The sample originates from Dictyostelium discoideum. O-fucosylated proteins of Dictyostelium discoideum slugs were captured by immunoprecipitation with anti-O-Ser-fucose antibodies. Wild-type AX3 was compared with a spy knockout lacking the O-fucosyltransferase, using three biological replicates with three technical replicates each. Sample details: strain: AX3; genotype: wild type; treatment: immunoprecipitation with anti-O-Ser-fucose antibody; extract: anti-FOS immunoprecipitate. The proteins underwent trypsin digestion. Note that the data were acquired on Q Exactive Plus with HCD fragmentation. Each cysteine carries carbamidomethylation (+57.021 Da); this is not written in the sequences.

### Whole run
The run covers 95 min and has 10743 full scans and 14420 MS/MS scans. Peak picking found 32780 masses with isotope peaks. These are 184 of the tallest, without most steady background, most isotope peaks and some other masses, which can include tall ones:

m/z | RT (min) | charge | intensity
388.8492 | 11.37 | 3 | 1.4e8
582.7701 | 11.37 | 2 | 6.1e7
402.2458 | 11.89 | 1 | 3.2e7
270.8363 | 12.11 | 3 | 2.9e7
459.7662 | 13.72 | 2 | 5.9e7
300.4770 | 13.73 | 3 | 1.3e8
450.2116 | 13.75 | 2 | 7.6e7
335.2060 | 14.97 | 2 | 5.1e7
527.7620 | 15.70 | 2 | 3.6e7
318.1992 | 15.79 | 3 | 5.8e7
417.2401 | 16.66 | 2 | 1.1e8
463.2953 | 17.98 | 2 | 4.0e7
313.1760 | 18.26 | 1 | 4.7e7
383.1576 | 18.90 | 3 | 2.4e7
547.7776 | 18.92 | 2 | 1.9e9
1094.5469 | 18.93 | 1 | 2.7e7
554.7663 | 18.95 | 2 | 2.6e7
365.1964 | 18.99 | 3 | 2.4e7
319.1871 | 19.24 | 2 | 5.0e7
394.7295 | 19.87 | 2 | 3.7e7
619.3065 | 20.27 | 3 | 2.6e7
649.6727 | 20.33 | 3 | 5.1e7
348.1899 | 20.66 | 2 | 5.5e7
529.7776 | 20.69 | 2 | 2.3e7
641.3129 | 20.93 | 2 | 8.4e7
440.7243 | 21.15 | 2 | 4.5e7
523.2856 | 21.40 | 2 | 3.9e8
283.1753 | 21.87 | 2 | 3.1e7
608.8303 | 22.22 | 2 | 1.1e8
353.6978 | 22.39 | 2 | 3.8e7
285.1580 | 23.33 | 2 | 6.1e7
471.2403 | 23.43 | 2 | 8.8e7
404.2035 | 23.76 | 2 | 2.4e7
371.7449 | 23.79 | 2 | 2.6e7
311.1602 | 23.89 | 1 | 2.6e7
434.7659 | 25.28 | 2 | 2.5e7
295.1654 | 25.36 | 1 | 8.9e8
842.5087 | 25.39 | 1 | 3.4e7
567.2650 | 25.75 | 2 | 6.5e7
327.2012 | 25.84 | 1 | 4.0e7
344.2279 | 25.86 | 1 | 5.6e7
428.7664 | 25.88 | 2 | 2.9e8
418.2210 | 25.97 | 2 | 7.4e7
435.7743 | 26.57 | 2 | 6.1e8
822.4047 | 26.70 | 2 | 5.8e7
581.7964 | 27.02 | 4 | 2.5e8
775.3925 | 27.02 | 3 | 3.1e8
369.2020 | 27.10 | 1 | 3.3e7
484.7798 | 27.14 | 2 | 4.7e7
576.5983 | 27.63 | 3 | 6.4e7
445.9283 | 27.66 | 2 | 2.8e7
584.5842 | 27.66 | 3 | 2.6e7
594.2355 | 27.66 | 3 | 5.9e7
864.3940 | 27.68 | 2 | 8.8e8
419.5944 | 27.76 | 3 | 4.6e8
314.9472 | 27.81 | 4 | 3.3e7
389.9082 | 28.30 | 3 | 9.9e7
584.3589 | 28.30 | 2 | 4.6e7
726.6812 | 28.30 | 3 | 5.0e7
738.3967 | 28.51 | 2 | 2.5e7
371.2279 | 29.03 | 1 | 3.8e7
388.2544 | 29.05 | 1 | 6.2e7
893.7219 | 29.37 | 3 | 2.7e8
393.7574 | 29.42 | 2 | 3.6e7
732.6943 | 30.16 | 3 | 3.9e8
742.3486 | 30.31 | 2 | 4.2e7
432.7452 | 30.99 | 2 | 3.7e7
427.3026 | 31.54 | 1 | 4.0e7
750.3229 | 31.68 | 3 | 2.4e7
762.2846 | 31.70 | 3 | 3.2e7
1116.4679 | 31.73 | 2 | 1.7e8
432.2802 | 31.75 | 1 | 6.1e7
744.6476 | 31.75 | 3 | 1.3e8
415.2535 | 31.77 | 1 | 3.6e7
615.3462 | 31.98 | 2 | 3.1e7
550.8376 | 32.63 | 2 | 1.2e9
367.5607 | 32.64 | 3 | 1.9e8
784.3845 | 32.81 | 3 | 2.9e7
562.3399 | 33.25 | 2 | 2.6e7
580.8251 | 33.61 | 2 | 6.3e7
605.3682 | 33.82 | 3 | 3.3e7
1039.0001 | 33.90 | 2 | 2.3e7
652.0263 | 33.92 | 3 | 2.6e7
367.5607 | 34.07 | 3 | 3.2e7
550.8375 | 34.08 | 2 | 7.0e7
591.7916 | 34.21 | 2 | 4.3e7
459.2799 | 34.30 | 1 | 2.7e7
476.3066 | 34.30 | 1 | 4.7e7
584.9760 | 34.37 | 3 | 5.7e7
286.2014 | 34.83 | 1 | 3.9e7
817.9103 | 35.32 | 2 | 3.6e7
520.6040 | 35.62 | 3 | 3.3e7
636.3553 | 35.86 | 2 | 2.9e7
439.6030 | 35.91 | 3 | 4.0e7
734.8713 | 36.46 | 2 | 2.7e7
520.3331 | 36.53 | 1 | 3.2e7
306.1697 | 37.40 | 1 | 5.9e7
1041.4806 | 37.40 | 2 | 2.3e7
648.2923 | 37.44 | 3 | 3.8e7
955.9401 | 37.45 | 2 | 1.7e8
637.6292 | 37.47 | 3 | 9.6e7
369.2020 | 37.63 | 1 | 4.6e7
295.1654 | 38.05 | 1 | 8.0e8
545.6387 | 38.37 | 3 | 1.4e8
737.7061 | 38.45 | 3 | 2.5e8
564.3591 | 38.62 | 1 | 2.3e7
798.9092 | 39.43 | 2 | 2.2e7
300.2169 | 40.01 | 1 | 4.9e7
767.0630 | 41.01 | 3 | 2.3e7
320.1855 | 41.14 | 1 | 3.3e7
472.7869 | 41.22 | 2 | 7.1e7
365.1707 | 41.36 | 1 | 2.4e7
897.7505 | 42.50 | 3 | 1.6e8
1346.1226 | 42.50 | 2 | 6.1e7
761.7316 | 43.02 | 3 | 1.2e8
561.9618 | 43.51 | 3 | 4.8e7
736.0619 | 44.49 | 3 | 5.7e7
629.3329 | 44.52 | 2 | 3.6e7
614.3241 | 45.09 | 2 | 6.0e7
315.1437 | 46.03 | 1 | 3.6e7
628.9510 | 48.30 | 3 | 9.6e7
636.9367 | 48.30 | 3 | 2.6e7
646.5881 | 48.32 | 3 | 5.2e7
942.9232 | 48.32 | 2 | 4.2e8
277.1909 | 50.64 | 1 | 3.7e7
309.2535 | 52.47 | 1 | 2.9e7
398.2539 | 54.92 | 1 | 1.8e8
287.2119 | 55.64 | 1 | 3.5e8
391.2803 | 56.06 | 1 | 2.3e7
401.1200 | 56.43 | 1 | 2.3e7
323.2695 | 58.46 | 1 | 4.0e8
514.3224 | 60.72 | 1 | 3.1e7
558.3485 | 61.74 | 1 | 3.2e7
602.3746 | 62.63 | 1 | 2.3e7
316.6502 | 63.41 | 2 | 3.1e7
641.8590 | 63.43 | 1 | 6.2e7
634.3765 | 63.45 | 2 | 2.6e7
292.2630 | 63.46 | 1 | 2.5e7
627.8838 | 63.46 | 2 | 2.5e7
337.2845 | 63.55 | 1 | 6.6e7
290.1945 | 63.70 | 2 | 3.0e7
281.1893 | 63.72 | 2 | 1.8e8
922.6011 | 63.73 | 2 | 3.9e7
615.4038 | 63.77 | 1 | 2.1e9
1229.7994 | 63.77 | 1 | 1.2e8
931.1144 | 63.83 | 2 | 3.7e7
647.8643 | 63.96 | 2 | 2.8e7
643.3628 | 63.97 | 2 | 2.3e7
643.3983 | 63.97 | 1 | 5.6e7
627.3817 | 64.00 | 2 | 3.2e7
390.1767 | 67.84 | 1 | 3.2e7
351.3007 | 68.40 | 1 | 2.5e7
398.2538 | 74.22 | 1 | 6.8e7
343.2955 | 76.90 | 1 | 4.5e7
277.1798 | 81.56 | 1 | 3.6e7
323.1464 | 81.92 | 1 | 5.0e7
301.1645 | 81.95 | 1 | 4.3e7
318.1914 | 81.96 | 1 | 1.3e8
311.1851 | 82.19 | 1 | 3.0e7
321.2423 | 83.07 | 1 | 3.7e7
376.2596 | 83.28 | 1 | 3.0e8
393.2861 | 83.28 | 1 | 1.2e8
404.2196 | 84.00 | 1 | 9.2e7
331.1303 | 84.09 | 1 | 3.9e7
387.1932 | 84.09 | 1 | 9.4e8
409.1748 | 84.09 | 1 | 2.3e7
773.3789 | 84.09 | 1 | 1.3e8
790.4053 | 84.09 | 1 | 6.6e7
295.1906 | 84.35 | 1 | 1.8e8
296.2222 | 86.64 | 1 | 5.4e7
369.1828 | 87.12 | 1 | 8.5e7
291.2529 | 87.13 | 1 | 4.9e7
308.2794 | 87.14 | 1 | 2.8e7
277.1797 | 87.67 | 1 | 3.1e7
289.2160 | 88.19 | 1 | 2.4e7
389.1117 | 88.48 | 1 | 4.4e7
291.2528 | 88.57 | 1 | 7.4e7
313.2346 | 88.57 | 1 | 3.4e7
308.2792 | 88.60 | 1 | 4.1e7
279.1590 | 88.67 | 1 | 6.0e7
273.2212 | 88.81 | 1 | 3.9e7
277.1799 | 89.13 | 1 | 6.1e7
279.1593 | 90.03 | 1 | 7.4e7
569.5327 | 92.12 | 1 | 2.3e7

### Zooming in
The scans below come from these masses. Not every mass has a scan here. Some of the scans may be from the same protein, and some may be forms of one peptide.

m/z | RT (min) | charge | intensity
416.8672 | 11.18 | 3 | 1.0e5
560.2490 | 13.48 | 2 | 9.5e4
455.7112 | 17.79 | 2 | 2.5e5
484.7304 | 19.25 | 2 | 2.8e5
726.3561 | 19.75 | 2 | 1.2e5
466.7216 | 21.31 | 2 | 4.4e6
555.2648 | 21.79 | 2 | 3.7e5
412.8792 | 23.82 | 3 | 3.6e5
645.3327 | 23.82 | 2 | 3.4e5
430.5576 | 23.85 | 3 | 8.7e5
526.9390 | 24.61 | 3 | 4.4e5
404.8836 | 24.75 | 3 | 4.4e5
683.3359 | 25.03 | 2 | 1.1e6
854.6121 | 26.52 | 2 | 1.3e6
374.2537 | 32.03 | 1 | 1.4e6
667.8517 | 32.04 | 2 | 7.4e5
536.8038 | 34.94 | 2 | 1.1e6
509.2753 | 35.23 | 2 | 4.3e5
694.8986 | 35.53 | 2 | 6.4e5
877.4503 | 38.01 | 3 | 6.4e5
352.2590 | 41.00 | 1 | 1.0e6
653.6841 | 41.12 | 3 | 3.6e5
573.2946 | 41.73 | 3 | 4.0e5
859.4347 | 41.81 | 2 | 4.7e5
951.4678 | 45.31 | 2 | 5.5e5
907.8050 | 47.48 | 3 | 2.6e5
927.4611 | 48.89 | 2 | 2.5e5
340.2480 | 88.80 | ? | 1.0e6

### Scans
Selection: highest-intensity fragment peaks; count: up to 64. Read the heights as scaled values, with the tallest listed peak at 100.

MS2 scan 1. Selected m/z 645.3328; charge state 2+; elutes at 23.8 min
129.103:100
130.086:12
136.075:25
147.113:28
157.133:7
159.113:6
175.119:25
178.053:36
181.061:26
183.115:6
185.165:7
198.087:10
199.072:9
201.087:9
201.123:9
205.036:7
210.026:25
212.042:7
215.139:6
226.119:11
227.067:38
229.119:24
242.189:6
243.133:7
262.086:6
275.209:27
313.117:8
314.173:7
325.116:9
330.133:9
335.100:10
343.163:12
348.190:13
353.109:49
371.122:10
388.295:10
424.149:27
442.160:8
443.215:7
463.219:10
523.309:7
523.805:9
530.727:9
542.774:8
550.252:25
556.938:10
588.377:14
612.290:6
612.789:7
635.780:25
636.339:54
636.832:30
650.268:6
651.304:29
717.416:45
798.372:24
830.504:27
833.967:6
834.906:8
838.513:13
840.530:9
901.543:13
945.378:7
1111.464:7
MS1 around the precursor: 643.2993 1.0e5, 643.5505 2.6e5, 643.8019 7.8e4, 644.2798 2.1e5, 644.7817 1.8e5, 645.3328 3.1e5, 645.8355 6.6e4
Top candidate: EDGSAIEAEIKK [confident]
From: Heat shock 70 kDa protein, mitochondrial (mhsp70, Q8I0H7)
Peak labels: y(1)-H2O 129.103, y(1)-NH3 130.086, y(1) 147.113, b(2)-H2O 227.067, y(2) 275.209, internal AIE 314.173, internal EAE 330.133, b(4)-H2O 371.122, y(3) 388.295, b(5)-H2O 442.160, internal IEAE 443.215, y(10)++ 523.309, y(5) 588.377, precursor-H2O++ 636.339, precursor-NH3++ 636.832, y(6) 717.416, y(7) 830.504, y(8) 901.543
Further peaks fit a co-eluting peptide: LDNM(ox)FTSDSNK/2 at m/z 644.28, with b(2) 229.119, b(3) 343.163, y(3) 348.190, y(4) 463.219, y(5) 550.252, y(7) 798.372

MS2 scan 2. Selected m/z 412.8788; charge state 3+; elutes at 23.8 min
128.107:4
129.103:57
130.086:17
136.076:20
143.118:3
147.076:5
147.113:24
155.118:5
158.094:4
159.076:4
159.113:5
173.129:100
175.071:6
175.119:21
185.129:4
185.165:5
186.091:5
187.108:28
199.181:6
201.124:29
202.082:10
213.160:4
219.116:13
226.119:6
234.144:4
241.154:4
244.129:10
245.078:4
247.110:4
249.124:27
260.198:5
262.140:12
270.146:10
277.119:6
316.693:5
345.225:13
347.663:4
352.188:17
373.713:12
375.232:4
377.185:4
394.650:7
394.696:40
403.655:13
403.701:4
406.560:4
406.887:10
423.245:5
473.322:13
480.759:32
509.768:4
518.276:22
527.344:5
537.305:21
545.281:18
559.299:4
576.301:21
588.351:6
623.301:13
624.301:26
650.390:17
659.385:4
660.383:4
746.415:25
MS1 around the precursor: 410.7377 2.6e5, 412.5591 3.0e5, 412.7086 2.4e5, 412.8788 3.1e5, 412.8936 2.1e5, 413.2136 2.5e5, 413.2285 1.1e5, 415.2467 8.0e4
Top candidate: FEDVSADKLGR [confident]
From: T-complex protein 1 subunit epsilon (cct5, Q54TD3)
Peak labels: y(1)-NH3 158.094, y(1) 175.119, a(2) 249.124, b(2) 277.119, y(3) 345.225, y(7)++ 373.713, y(8)++ 423.245, y(4) 473.322, y(9)++ 480.759, y(10)++ 545.281, y(5) 588.351, y(6) 659.385, y(7) 746.415

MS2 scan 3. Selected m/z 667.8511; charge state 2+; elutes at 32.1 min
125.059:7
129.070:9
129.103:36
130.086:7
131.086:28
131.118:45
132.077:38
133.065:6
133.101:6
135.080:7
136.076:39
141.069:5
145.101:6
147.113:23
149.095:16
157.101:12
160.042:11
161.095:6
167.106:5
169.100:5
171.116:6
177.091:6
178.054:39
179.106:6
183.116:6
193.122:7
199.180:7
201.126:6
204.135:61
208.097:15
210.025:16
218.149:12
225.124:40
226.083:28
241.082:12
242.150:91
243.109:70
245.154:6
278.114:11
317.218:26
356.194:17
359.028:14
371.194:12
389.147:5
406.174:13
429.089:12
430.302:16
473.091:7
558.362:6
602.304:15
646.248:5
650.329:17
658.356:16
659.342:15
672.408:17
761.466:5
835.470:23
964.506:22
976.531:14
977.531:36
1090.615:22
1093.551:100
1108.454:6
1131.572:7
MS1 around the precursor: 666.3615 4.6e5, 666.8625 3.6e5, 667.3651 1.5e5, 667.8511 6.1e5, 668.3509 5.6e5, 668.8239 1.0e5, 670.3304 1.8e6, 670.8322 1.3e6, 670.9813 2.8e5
Top candidate: LQEEYNQLLGK [confident]
From: Endoplasmic reticulum transmembrane protein YET-like (DDB_G0287543, Q54K74)
Peak labels: y(1)-H2O 129.103, y(1)-NH3 130.086, immonium Y 136.076, y(1) 147.113, y(2) 204.135, b(2)-NH3 225.124, b(2) 242.150, internal NQ 243.109, internal YN 278.114, y(3) 317.218, internal NQL 356.194, b(3) 371.194, internal YNQ 406.174, y(4) 430.302, y(5) 558.362, y(10)-H2O++ 602.304, precursor-NH3++ 659.342, y(6) 672.408, y(7) 835.470, y(8) 964.506, y(9) 1093.551, b(9) 1131.572

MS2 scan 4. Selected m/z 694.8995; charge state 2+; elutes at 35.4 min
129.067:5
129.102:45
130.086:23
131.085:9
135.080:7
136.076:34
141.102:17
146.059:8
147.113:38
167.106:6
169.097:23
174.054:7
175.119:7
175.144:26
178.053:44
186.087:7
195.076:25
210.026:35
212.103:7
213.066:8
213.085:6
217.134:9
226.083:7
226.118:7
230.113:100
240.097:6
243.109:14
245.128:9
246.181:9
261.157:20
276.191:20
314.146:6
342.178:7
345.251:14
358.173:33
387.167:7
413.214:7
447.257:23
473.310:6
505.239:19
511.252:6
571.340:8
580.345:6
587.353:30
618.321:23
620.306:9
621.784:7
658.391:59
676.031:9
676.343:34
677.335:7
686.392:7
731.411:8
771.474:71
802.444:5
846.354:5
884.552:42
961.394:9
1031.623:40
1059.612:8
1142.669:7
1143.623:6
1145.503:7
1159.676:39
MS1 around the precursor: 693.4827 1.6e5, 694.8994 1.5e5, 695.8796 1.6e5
Top candidate: TQQFLLANQVVK [confident]
From: T-complex protein 1 subunit epsilon (cct5, Q54TD3)
Peak labels: y(1)-H2O 129.102, y(1)-NH3 130.086, y(1) 147.113, internal AN 186.087, b(2)-H2O 212.103, b(2)-NH3 213.085, b(2) 230.113, internal NQ 243.109, y(2) 246.181, internal ANQ 314.146, internal NQV 342.178, y(3) 345.251, b(3) 358.173, internal ANQV 413.214, y(4) 473.310, b(4) 505.239, y(10)++ 580.345, y(5) 587.353, b(5) 618.321, y(6) 658.391, precursor-NH3++ 686.392, b(6) 731.411, y(7) 771.474, b(7) 802.444, y(8) 884.552, y(9) 1031.623, y(10)-NH3 1142.669, b(10) 1143.623, y(10) 1159.676

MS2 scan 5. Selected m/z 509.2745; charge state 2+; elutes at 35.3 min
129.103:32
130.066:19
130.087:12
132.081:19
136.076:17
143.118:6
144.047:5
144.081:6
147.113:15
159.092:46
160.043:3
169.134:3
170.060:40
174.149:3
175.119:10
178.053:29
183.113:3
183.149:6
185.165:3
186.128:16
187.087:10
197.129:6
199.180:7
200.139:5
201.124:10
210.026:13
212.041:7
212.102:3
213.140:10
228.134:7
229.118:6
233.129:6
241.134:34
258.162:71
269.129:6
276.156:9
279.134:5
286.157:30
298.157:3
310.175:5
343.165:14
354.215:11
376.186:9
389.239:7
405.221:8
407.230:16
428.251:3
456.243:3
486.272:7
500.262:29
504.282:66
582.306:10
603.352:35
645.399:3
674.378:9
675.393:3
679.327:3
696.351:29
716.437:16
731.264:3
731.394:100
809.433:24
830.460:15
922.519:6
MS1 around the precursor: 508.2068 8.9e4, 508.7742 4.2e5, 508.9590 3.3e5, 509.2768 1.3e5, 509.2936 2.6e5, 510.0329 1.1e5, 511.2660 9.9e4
Top candidate: WVGGLDLEK with an M+1 precursor [confident]
From: T-complex protein 1 subunit epsilon (cct5, Q54TD3)
Peak labels: y(1)-H2O 129.103, y(1)-NH3 130.087, y(1) 147.113, immonium W 159.092, internal GGL 228.134, a(2) 258.162, y(2) 276.156, b(2) 286.157, internal GGLD 343.165, y(3) 389.239, precursor-NH3++ 500.262, y(6) 674.378, y(7) 731.394, y(8) 830.460

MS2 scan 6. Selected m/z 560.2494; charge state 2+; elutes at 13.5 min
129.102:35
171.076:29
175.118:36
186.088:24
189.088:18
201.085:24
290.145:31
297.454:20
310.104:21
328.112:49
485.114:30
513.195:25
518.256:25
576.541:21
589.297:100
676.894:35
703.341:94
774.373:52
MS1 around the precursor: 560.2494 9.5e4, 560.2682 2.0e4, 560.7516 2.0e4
Top candidate: ESEANAEVDR [confident]
From: Heat shock 70 kDa protein, mitochondrial (mhsp70, Q8I0H7)
Peak labels: y(1) 175.118, internal AN 186.088, a(2) 189.088, internal EA 201.085, y(2) 290.145, b(3)-H2O 328.112, b(5)-H2O 513.195, y(4) 518.256, y(5) 589.297, y(6) 703.341, y(7) 774.373

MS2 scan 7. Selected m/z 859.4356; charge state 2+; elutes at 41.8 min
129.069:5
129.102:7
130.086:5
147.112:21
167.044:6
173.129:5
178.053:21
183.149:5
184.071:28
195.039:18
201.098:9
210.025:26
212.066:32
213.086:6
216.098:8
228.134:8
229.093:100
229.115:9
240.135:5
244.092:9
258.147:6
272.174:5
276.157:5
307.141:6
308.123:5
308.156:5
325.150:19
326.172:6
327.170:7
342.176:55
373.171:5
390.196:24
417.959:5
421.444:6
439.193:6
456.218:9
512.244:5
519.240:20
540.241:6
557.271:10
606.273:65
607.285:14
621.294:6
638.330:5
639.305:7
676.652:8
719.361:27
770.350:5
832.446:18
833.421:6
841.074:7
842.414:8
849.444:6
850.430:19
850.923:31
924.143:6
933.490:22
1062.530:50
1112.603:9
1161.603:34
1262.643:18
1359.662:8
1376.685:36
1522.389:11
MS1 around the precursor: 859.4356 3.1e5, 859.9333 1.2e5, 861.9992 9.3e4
Top candidate: NNLNTVETLLSENEK [confident]
From: Endoplasmic reticulum transmembrane protein YET-like (DDB_G0287543, Q54K74)
Peak labels: y(1)-H2O 129.102, y(1)-NH3 130.086, y(1) 147.112, a(2) 201.098, b(2)-NH3 212.066, internal NT 216.098, internal NL 228.134, b(2) 229.093, internal EN 244.092, y(2)-H2O 258.147, y(2) 276.157, b(3)-NH3 325.150, b(3) 342.176, y(3)-NH3 373.171, y(3) 390.196, b(4)-NH3 439.193, b(4) 456.218, y(4) 519.240, b(5)-NH3 540.241, b(5) 557.271, y(5) 606.273, b(6)-H2O 638.330, b(6)-NH3 639.305, y(6) 719.361, y(7) 832.446, precursor-H2O++ 850.430, precursor-NH3++ 850.923, y(8) 933.490, y(9) 1062.530, b(10) 1112.603, y(10) 1161.603, y(11) 1262.643, y(12)-NH3 1359.662, y(12) 1376.685

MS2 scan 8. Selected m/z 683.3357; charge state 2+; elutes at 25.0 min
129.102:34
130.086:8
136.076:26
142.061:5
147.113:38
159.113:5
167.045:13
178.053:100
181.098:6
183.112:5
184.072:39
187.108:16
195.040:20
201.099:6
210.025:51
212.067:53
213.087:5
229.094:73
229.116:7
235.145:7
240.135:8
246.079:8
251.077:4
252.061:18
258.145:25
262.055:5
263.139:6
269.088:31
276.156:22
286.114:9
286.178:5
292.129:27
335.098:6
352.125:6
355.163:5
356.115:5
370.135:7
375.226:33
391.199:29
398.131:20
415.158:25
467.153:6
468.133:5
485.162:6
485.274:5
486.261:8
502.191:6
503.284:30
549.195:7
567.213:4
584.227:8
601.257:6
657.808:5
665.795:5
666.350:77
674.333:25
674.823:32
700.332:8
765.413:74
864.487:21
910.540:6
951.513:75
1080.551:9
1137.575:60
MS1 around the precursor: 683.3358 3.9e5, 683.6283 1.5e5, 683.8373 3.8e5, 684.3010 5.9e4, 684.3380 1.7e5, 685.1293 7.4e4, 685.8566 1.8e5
Top candidate: NNGESVVYQVEK [confident]
From: Heat shock 70 kDa protein, mitochondrial (mhsp70, Q8I0H7)
Peak labels: y(1)-H2O 129.102, y(1)-NH3 130.086, immonium Y 136.076, y(1) 147.113, internal SV-CO 159.113, internal SV 187.108, a(2) 201.099, b(2)-NH3 212.067, b(2) 229.094, internal VY-CO 235.145, y(2)-H2O 258.145, internal VY 263.139, b(3)-NH3 269.088, y(2) 276.156, b(3) 286.114, internal SVV 286.178, internal YQ 292.129, y(3) 375.226, internal VYQ 391.199, b(4)-NH3 398.131, b(4) 415.158, b(5)-NH3 485.162, y(4)-H2O 485.274, y(4)-NH3 486.261, b(5) 502.191, y(4) 503.284, b(6)-NH3 584.227, b(6) 601.257, y(5) 666.350, precursor-H2O++ 674.333, precursor-NH3++ 674.823, b(7) 700.332, y(6) 765.413, y(7) 864.487, y(8) 951.513, y(9) 1080.551, y(10) 1137.575

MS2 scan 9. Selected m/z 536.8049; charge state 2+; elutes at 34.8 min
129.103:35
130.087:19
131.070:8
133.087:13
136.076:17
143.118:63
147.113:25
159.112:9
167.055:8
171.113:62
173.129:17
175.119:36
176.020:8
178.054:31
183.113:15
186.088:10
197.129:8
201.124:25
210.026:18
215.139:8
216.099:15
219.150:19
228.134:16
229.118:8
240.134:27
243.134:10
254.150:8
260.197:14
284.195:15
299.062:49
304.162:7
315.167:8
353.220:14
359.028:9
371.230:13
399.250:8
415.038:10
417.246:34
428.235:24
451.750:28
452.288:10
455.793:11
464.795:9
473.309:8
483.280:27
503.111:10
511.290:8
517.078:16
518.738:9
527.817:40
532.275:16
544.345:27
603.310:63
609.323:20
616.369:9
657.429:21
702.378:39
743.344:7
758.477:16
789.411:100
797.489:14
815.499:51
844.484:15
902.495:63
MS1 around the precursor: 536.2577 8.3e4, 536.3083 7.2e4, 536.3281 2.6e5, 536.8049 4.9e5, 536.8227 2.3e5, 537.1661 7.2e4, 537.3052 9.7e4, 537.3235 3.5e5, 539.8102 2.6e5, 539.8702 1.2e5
Top candidate: AVISVADLER [confident]
From: T-complex protein 1 subunit epsilon (cct5, Q54TD3)
Peak labels: a(2) 143.118, b(2) 171.113, internal IS-CO 173.129, y(1) 175.119, internal IS-H2O 183.113, internal IS 201.124, internal LE-CO 215.139, internal DL 229.118, internal LE 243.134, b(3) 284.195, y(2) 304.162, b(4)-H2O 353.220, b(4) 371.230, y(3) 417.246, y(8)++ 451.750, b(5)-H2O 452.288, y(4) 532.275, y(5) 603.310, y(6) 702.378, y(7) 789.411, y(8) 902.495
Further peaks fit a co-eluting peptide: GSLGTIANVIK/2 at m/z 536.82, with y(1) 147.113, y(2) 260.197, b(4) 315.167, y(4) 473.309, y(5) 544.345, y(6) 657.429, y(7) 758.477, y(8) 815.499

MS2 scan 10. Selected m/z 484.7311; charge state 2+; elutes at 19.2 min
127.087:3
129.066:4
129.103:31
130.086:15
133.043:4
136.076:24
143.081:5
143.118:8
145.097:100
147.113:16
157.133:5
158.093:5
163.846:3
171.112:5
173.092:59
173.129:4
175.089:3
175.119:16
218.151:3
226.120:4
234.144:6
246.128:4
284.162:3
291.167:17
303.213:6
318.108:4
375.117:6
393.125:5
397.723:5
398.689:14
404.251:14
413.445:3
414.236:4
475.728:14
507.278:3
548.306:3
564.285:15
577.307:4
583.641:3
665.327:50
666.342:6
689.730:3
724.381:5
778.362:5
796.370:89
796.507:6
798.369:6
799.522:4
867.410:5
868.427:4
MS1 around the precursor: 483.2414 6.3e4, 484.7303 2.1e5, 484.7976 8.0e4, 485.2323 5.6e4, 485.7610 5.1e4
Top candidate: TAMTCLGSK [confident]
From: T-complex protein 1 subunit epsilon (cct5, Q54TD3)
Peak labels: y(1)-H2O 129.103, y(1)-NH3 130.086, immonium C(cam) 133.043, internal LG-CO 143.118, a(2) 145.097, y(1) 147.113, internal LG 171.112, b(2) 173.092, y(2) 234.144, y(3) 291.167, internal MTC-H2O 375.117, internal MTC 393.125, y(7)++ 398.689, y(4) 404.251, precursor-H2O++ 475.728, y(5) 564.285, y(6) 665.327, y(7)-H2O 778.362, y(7) 796.370, y(8) 867.410

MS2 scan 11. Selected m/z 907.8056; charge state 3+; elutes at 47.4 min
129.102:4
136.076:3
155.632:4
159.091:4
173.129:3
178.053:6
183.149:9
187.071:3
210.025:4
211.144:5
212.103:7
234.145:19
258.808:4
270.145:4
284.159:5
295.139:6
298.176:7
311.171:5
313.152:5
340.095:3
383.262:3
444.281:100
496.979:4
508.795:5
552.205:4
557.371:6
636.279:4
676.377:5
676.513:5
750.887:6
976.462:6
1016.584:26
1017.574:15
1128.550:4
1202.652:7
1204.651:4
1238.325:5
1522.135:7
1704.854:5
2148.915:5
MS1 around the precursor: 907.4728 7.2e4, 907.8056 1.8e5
Top candidate: LSQSSSTVDAGILSTADAPNTFIPISK with an M+1 precursor [possible]
From: Uncharacterized protein (DDB_G0269280, Q55ED7), if the peptide is right
Peak labels: y(1)-H2O 129.102, a(2) 173.129, internal IP-CO 183.149, internal DA 187.071, internal IP 211.144, internal PN 212.103, y(2) 234.145, internal PNT-H2O 295.139, internal PIS 298.176, b(3)-H2O 311.171, internal PNT 313.152, y(4) 444.281, y(9)++ 508.795, y(5) 557.371, b(10) 976.462, y(9) 1016.584, b(12)-H2O 1128.550, y(11) 1202.652, b(18) 1704.854

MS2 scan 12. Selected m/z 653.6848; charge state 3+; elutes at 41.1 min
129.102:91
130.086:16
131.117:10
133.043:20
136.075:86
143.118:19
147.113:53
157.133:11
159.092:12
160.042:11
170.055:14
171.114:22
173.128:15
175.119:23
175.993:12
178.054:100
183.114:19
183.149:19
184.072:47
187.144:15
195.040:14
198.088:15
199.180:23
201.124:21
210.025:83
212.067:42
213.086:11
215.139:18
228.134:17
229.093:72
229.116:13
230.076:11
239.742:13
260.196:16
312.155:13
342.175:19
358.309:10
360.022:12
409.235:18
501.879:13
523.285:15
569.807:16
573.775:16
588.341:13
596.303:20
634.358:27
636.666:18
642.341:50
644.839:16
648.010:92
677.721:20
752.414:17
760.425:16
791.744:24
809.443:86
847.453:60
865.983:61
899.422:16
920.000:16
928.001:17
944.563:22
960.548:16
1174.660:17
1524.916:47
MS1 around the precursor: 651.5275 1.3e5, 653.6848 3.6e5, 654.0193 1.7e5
Relative to scan 7, the neutral mass is about 241.18 Da heavier. Recurring here: scan 7's b(2), b(3) and y(1). Moved by the same mass: that scan's y(4) to 760.425 (y(6) here), y(5) to 847.453 (y(7) here), y(6) to 960.548 (y(8) here), y(8) to 1174.660 (y(10) here).
Top candidate: NNLNTVETLLSENEKLK [confident]
From: Endoplasmic reticulum transmembrane protein YET-like (DDB_G0287543, Q54K74)
Peak labels: y(1)-H2O 129.102, y(1)-NH3 130.086, y(1) 147.113, b(2)-NH3 212.067, b(2) 229.093, y(2) 260.196, b(3) 342.175, precursor-NH3+++ 648.010, y(13)++ 752.414, y(6) 760.425, y(14)++ 809.443, y(7) 847.453, y(15)++ 865.983, y(8) 960.548, y(10) 1174.660

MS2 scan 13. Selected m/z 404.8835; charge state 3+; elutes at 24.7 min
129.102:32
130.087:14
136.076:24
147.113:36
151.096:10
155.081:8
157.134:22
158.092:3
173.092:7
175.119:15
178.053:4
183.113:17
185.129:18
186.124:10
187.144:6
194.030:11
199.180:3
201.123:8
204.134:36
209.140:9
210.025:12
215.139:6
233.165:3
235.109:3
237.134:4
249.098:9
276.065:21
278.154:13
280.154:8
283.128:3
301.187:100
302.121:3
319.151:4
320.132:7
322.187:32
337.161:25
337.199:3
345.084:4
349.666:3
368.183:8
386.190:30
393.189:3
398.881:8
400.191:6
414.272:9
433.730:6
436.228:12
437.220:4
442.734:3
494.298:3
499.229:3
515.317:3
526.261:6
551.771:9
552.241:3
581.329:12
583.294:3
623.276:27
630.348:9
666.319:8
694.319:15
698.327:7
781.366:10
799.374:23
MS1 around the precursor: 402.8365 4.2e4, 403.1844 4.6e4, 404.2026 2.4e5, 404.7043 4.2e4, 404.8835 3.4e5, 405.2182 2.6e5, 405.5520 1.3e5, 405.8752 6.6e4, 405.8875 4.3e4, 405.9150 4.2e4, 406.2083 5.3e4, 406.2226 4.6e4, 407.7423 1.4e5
Top candidate: AQHVFDTLPGK [confident]
From: T-complex protein 1 subunit epsilon (cct5, Q54TD3)
Peak labels: y(1)-H2O 129.102, y(1)-NH3 130.087, y(1) 147.113, y(3)++ 151.096, internal PG 155.081, y(2)-H2O 186.124, internal TL-CO 187.144, y(2) 204.134, internal HV-CO 209.140, internal TL 215.139, internal HV 237.134, y(3) 301.187, b(3)-H2O 319.151, b(3)-NH3 320.132, b(3) 337.161, b(6)++ 349.666, precursor-H2O+++ 398.881, b(7)++ 400.191, y(4) 414.272, b(4) 436.228, internal HVFD 499.229, y(5) 515.317, b(5) 583.294, y(6) 630.348, b(6) 698.327, b(7)-H2O 781.366, b(7) 799.374

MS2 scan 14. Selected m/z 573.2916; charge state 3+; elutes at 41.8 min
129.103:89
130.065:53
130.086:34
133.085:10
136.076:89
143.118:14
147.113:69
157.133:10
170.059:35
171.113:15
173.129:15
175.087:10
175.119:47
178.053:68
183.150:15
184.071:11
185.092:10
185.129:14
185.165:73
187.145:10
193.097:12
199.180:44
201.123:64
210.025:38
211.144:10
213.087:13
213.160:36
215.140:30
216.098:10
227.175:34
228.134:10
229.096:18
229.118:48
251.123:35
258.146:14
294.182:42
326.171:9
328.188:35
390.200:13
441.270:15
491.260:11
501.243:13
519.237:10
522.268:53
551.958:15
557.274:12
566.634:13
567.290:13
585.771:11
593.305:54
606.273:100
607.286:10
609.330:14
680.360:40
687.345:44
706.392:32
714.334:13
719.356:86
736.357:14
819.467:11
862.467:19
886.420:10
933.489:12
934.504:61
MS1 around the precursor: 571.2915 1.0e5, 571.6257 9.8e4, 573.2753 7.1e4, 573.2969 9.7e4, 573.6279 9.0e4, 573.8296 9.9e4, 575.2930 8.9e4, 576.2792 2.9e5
Same neutral mass as scan 7, at another charge and at about the same time. The peaks in common include scan 7's b(2), b(5), y(1), y(3), y(4), y(5), y(6) and y(8).
Top candidate: NNLNTVETLLSENEK [confident]
From: Endoplasmic reticulum transmembrane protein YET-like (DDB_G0287543, Q54K74)
Peak labels: y(1)-H2O 129.103, y(1)-NH3 130.086, y(1) 147.113, b(2) 229.096, y(4)-H2O++ 251.123, y(2)-H2O 258.146, y(3) 390.200, y(4) 519.237, b(5) 557.274, precursor-H2O+++ 567.290, y(5) 606.273, y(6) 719.356, b(8) 886.420, y(8) 933.489
Further peaks fit a co-eluting peptide: VIDLLAPYSR/2 at m/z 573.83, with y(1) 175.119, b(2) 213.160, b(3) 328.188, b(4) 441.270, y(4) 522.268, y(5) 593.305, y(6) 706.392, y(7) 819.467, y(8) 934.504

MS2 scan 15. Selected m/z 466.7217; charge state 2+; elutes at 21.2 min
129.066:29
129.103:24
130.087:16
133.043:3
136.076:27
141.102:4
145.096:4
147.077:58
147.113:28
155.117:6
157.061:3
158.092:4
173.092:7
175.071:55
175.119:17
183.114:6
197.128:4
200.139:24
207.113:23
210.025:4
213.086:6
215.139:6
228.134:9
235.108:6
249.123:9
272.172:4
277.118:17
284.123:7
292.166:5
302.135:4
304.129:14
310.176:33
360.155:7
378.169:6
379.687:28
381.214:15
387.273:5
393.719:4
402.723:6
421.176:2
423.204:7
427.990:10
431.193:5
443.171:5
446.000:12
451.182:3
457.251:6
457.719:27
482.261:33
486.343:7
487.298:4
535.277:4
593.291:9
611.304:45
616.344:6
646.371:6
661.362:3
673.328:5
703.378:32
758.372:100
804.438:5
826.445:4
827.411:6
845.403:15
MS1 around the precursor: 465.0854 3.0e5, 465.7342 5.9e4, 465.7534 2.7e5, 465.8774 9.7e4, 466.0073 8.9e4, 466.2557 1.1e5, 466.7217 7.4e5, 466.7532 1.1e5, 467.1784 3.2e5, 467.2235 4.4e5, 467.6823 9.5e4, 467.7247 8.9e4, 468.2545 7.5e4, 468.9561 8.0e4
Top candidate: SSFETAYK [confident]
From: Heat shock 70 kDa protein, mitochondrial (mhsp70, Q8I0H7)
Peak labels: y(1)-H2O 129.103, y(1)-NH3 130.087, immonium Y 136.076, internal TA-CO 145.096, a(2) 147.077, y(1) 147.113, b(2)-H2O 157.061, internal TA 173.092, b(2) 175.071, internal SF-CO 207.113, internal SF 235.108, internal FE-CO 249.123, internal FE 277.118, internal ETA-H2O 284.123, y(2)-H2O 292.166, internal ETA 302.135, b(3)-H2O 304.129, y(2) 310.176, internal FET-H2O 360.155, internal FET 378.169, y(6)++ 379.687, y(3) 381.214, y(7)++ 423.204, b(4) 451.182, precursor-H2O++ 457.719, y(4) 482.261, y(5)-H2O 593.291, y(5) 611.304, y(6) 758.372, y(7) 845.403

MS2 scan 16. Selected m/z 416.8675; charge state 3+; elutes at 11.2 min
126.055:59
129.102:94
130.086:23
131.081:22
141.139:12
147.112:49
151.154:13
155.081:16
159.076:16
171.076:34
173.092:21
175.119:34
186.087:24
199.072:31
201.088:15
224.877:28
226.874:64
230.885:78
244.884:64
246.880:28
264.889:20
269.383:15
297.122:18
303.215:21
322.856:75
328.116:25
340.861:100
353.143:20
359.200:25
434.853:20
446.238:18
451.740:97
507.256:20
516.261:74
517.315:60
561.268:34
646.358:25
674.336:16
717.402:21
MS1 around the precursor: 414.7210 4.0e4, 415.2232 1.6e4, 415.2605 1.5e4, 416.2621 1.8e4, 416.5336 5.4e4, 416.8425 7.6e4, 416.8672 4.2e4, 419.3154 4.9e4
Top candidate: ESEANAEVDRK with an M+1 precursor [confident]
From: Heat shock 70 kDa protein, mitochondrial (mhsp70, Q8I0H7)
Peak labels: y(1)-H2O 129.102, y(1)-NH3 130.086, y(1) 147.112, b(2)-H2O 199.072, y(2) 303.215, b(3)-H2O 328.116, y(6)++ 359.200, y(8)++ 451.740, y(9)-H2O++ 507.256, y(9)++ 516.261, y(4) 517.315, y(5) 646.358, y(6) 717.402

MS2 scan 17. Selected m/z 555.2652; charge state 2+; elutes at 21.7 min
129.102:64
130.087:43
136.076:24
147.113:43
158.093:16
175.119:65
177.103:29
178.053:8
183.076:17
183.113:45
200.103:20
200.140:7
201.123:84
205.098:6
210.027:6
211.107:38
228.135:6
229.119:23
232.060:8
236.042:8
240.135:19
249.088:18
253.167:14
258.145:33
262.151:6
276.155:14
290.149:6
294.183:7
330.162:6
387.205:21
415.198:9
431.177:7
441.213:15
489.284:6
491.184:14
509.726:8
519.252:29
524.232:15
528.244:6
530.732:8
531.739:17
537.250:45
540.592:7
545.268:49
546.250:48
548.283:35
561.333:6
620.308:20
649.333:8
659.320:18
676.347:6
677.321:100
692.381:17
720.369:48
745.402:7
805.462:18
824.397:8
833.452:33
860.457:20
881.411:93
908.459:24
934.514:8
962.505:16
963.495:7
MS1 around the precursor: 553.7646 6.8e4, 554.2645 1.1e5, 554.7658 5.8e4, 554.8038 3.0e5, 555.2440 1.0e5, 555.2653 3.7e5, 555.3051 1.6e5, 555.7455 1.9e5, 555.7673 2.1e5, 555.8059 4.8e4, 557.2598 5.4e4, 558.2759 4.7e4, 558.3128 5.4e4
Top candidate: EVGFGTTQDR [confident]
From: T-complex protein 1 subunit epsilon (cct5, Q54TD3)
Peak labels: y(1)-NH3 158.093, y(1) 175.119, internal GF-CO 177.103, a(2) 201.123, internal GF 205.098, b(2)-H2O 211.107, b(2) 229.119, a(3) 258.145, y(2) 290.149, y(6)-H2O++ 330.162, b(4)-H2O 415.198, y(8)++ 441.213, y(4) 519.252, precursor-H2O++ 546.250, y(5) 620.308, y(6)-H2O 659.320, y(6) 677.321, y(7) 824.397, y(8) 881.411

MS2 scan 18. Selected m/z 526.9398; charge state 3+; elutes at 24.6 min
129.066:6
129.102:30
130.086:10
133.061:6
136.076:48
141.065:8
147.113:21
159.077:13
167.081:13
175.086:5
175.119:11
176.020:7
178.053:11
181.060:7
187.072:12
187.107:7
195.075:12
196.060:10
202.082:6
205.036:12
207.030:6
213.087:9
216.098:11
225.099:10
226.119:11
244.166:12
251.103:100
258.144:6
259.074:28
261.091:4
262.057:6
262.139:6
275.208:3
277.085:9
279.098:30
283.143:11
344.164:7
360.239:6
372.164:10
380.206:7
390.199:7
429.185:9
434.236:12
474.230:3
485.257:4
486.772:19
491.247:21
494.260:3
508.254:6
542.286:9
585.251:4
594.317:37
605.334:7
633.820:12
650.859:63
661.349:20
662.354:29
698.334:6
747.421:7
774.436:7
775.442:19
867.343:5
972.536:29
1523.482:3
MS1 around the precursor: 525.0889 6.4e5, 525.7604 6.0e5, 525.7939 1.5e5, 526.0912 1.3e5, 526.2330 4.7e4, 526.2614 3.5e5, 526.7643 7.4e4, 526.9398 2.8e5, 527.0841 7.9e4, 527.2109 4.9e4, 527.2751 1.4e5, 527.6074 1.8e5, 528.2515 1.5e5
Top candidate: DYLSQPQTEEIKK [confident]
From: Heat shock 70 kDa protein, mitochondrial (mhsp70, Q8I0H7)
Peak labels: y(1)-H2O 129.102, y(1)-NH3 130.086, immonium Y 136.076, y(1) 147.113, internal SQ 216.098, internal QP 226.119, a(2) 251.103, y(2) 275.208, b(2) 279.098, y(8)++ 486.772, y(9)-NH3++ 542.286, internal PQTEE 585.251, y(10)++ 594.317, y(11)++ 650.859, internal PQTEEI 698.334, y(6) 747.421, y(8) 972.536
Further peaks fit a co-eluting peptide: EM(ox)IGLTNEK/2 at m/z 525.76, with b(2) 277.085, y(3) 390.199, y(4) 491.247, y(6) 661.349, y(7) 774.436

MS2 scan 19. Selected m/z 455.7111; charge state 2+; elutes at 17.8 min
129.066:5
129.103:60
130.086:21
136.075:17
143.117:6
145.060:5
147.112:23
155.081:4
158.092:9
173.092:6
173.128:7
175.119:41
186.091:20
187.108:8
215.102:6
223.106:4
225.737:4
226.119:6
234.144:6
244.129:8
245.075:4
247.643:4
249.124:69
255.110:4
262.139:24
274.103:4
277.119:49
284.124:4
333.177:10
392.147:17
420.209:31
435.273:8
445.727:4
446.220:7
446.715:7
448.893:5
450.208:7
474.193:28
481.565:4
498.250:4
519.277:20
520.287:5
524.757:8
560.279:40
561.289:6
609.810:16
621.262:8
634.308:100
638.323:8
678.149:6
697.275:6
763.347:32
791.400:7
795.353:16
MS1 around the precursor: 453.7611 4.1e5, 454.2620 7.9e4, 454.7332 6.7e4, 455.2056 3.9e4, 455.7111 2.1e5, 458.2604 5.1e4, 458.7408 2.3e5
Relative to scan 2, this peptide measures about 326.21 Da lighter. Shared peaks include scan 2's b(2). Shifted by that mass: that scan's y(4) to 147.112 (y(1) here), y(5) to 262.139 (y(2) here), y(6) to 333.177 (y(3) here), y(7) to 420.209 (y(4) here).
Top candidate: FEDVSADK [confident]
From: T-complex protein 1 subunit epsilon (cct5, Q54TD3)
Peak labels: y(1)-H2O 129.103, y(1)-NH3 130.086, y(1) 147.112, internal VS 187.108, internal DV 215.102, y(2)-H2O 244.129, internal ED 245.075, a(2) 249.124, y(2) 262.139, internal SAD 274.103, b(2) 277.119, y(3) 333.177, b(3) 392.147, y(4) 420.209, y(5) 519.277, y(6) 634.308, y(7) 763.347

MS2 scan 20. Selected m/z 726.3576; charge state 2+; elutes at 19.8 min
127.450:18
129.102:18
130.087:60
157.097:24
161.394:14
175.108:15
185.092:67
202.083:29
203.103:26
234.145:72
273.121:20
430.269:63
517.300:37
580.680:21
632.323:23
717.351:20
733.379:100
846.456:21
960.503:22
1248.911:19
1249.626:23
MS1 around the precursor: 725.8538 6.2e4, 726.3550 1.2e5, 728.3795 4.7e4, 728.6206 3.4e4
Top candidate: TTSSNNITDSPVSK with an M+1 precursor [confident]
From: Uncharacterized protein (DDB_G0273377, Q557C5)
Peak labels: y(1)-H2O 129.102, y(1)-NH3 130.087, a(2) 175.108, b(2)-H2O 185.092, internal SN 202.083, b(2) 203.103, y(2) 234.145, y(4) 430.269, y(5) 517.300, y(6) 632.323, precursor-NH3++ 717.351, y(7) 733.379, y(8) 846.456, y(9) 960.503

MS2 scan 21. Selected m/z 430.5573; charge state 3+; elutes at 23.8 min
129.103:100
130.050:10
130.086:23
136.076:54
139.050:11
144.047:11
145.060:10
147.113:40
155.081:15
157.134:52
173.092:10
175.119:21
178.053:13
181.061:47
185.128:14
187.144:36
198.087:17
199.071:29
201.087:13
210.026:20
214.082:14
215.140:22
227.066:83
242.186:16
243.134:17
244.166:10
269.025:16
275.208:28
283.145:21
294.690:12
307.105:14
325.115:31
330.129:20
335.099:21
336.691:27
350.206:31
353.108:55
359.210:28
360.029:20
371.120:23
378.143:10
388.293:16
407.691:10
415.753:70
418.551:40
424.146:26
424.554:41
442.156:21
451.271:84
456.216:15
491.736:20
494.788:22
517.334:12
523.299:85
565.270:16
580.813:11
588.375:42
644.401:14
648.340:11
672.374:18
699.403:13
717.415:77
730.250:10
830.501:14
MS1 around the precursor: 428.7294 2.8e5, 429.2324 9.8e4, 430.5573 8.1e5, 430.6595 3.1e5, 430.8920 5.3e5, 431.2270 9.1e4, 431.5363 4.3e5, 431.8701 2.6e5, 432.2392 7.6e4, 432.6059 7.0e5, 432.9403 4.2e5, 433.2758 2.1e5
Same neutral mass as scan 1, at another charge and at about the same time. Shared peaks include that scan's y(1), y(2), y(3), y(5), y(6), y(7) and y(10)++.
Top candidate: EDGSAIEAEIKK [confident]
From: Heat shock 70 kDa protein, mitochondrial (mhsp70, Q8I0H7)
Peak labels: y(1)-H2O 129.103, y(1)-NH3 130.086, internal GS 145.060, y(1) 147.113, internal AI-CO 157.134, internal EA-CO 173.092, internal AI 185.128, internal EA 201.087, internal IE-CO 215.140, b(2)-H2O 227.066, internal IK 242.186, internal IE 243.134, y(2) 275.208, y(5)++ 294.690, internal EAE 330.129, y(6)-H2O++ 350.206, y(6)++ 359.210, b(4)-H2O 371.120, y(3) 388.293, y(7)++ 415.753, precursor-H2O+++ 424.554, b(5)-H2O 442.156, y(8)++ 451.271, y(9)++ 494.788, y(4) 517.334, y(10)++ 523.299, y(11)++ 580.813, y(5) 588.375, y(6)-H2O 699.403, y(6) 717.415, y(7) 830.501

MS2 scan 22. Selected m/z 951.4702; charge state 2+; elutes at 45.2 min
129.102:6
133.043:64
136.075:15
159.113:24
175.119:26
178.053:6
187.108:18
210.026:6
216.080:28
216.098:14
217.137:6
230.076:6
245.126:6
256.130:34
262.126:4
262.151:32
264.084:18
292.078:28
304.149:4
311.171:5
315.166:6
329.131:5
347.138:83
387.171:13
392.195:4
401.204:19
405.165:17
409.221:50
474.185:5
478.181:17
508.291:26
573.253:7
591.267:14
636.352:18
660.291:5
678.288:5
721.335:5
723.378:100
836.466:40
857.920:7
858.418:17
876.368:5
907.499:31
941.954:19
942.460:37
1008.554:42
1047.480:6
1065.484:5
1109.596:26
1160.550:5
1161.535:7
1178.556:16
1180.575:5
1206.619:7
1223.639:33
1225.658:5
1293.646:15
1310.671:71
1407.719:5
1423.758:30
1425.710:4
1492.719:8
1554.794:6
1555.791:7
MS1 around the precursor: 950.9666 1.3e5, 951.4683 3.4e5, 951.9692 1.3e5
Top candidate: no confident match

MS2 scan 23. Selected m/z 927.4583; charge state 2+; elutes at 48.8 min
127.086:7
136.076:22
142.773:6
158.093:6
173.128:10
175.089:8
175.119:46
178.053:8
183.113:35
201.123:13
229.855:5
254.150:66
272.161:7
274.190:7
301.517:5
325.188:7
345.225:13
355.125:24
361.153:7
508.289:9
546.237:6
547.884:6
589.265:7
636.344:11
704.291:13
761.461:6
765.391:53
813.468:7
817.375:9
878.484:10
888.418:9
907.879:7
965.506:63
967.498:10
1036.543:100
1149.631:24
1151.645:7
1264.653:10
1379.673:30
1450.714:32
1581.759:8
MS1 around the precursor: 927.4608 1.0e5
Top candidate: ISAMADDIASIEQYAVR with an M+1 precursor [confident]
From: T-complex protein 1 subunit epsilon (cct5, Q54TD3)
Peak labels: immonium Y 136.076, y(1)-NH3 158.093, a(2) 173.128, y(1) 175.119, b(2)-H2O 183.113, b(2) 201.123, b(3)-H2O 254.150, b(3) 272.161, y(2) 274.190, y(3) 345.225, internal SAMA 361.153, y(4) 508.289, b(6) 589.265, y(5) 636.344, b(7) 704.291, y(6) 765.391, b(8) 817.375, b(9) 888.418, y(8) 965.506, y(9) 1036.543, y(10) 1149.631, y(11) 1264.653, y(12) 1379.673, y(13) 1450.714, y(14) 1581.759

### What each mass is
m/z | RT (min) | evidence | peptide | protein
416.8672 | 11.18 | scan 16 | ESEANAEVDRK with an M+1 precursor | mhsp70
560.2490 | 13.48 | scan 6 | ESEANAEVDR | mhsp70
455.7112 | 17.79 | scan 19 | FEDVSADK | cct5
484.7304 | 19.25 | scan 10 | TAMTCLGSK | cct5
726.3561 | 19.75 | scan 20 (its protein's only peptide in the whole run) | TTSSNNITDSPVSK with an M+1 precursor | Uncharacterized protein (Q557C5) (rests on one peptide)
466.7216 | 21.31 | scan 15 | SSFETAYK | mhsp70
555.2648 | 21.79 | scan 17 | EVGFGTTQDR | cct5
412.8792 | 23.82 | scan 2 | FEDVSADKLGR | cct5
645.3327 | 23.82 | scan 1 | EDGSAIEAEIKK | mhsp70
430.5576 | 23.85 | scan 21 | EDGSAIEAEIKK | mhsp70
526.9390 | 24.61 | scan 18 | DYLSQPQTEEIKK | mhsp70
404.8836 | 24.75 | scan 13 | AQHVFDTLPGK | cct5
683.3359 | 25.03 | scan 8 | NNGESVVYQVEK | mhsp70
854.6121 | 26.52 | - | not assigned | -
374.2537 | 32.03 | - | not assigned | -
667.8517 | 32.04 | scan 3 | LQEEYNQLLGK | DDB_G0287543
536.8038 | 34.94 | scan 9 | AVISVADLER | cct5
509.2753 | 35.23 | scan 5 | WVGGLDLEK with an M+1 precursor | cct5
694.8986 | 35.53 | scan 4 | TQQFLLANQVVK | cct5
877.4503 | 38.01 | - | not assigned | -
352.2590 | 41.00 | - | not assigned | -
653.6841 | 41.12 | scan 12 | NNLNTVETLLSENEKLK | DDB_G0287543
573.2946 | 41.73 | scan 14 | NNLNTVETLLSENEK | DDB_G0287543
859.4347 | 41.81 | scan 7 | NNLNTVETLLSENEK | DDB_G0287543
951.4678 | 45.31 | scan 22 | not assigned | -
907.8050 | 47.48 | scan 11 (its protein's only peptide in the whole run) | LSQSSSTVDAGILSTADAPNTFIPISK with an M+1 precursor (uncertain) | Uncharacterized protein (Q55ED7), if the peptide is right (rests on one peptide)
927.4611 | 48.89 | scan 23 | ISAMADDIASIEQYAVR with an M+1 precursor | cct5
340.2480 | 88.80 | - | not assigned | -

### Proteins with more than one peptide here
- Scans 1, 6, 8, 15, 16, 18 and 21: 6 peptides of Heat shock 70 kDa protein, mitochondrial (mhsp70, Q8I0H7). These scans cover residues 541-551, 560-571, 578-590, 602-613 and 620-627 of its 658 residues.
- Scans 2, 4, 5, 9, 10, 13, 17, 19 and 23: 9 peptides of T-complex protein 1 subunit epsilon (cct5, Q54TD3). These scans cover residues 164-172, 188-197, 320-328, 341-351, 357-366, 429-445 and 499-521 of its 538 residues.
- Scans 3, 7, 12 and 14: 3 peptides of Endoplasmic reticulum transmembrane protein YET-like (DDB_G0287543, Q54K74). These scans cover residues 141-157 and 187-197 of its 206 residues.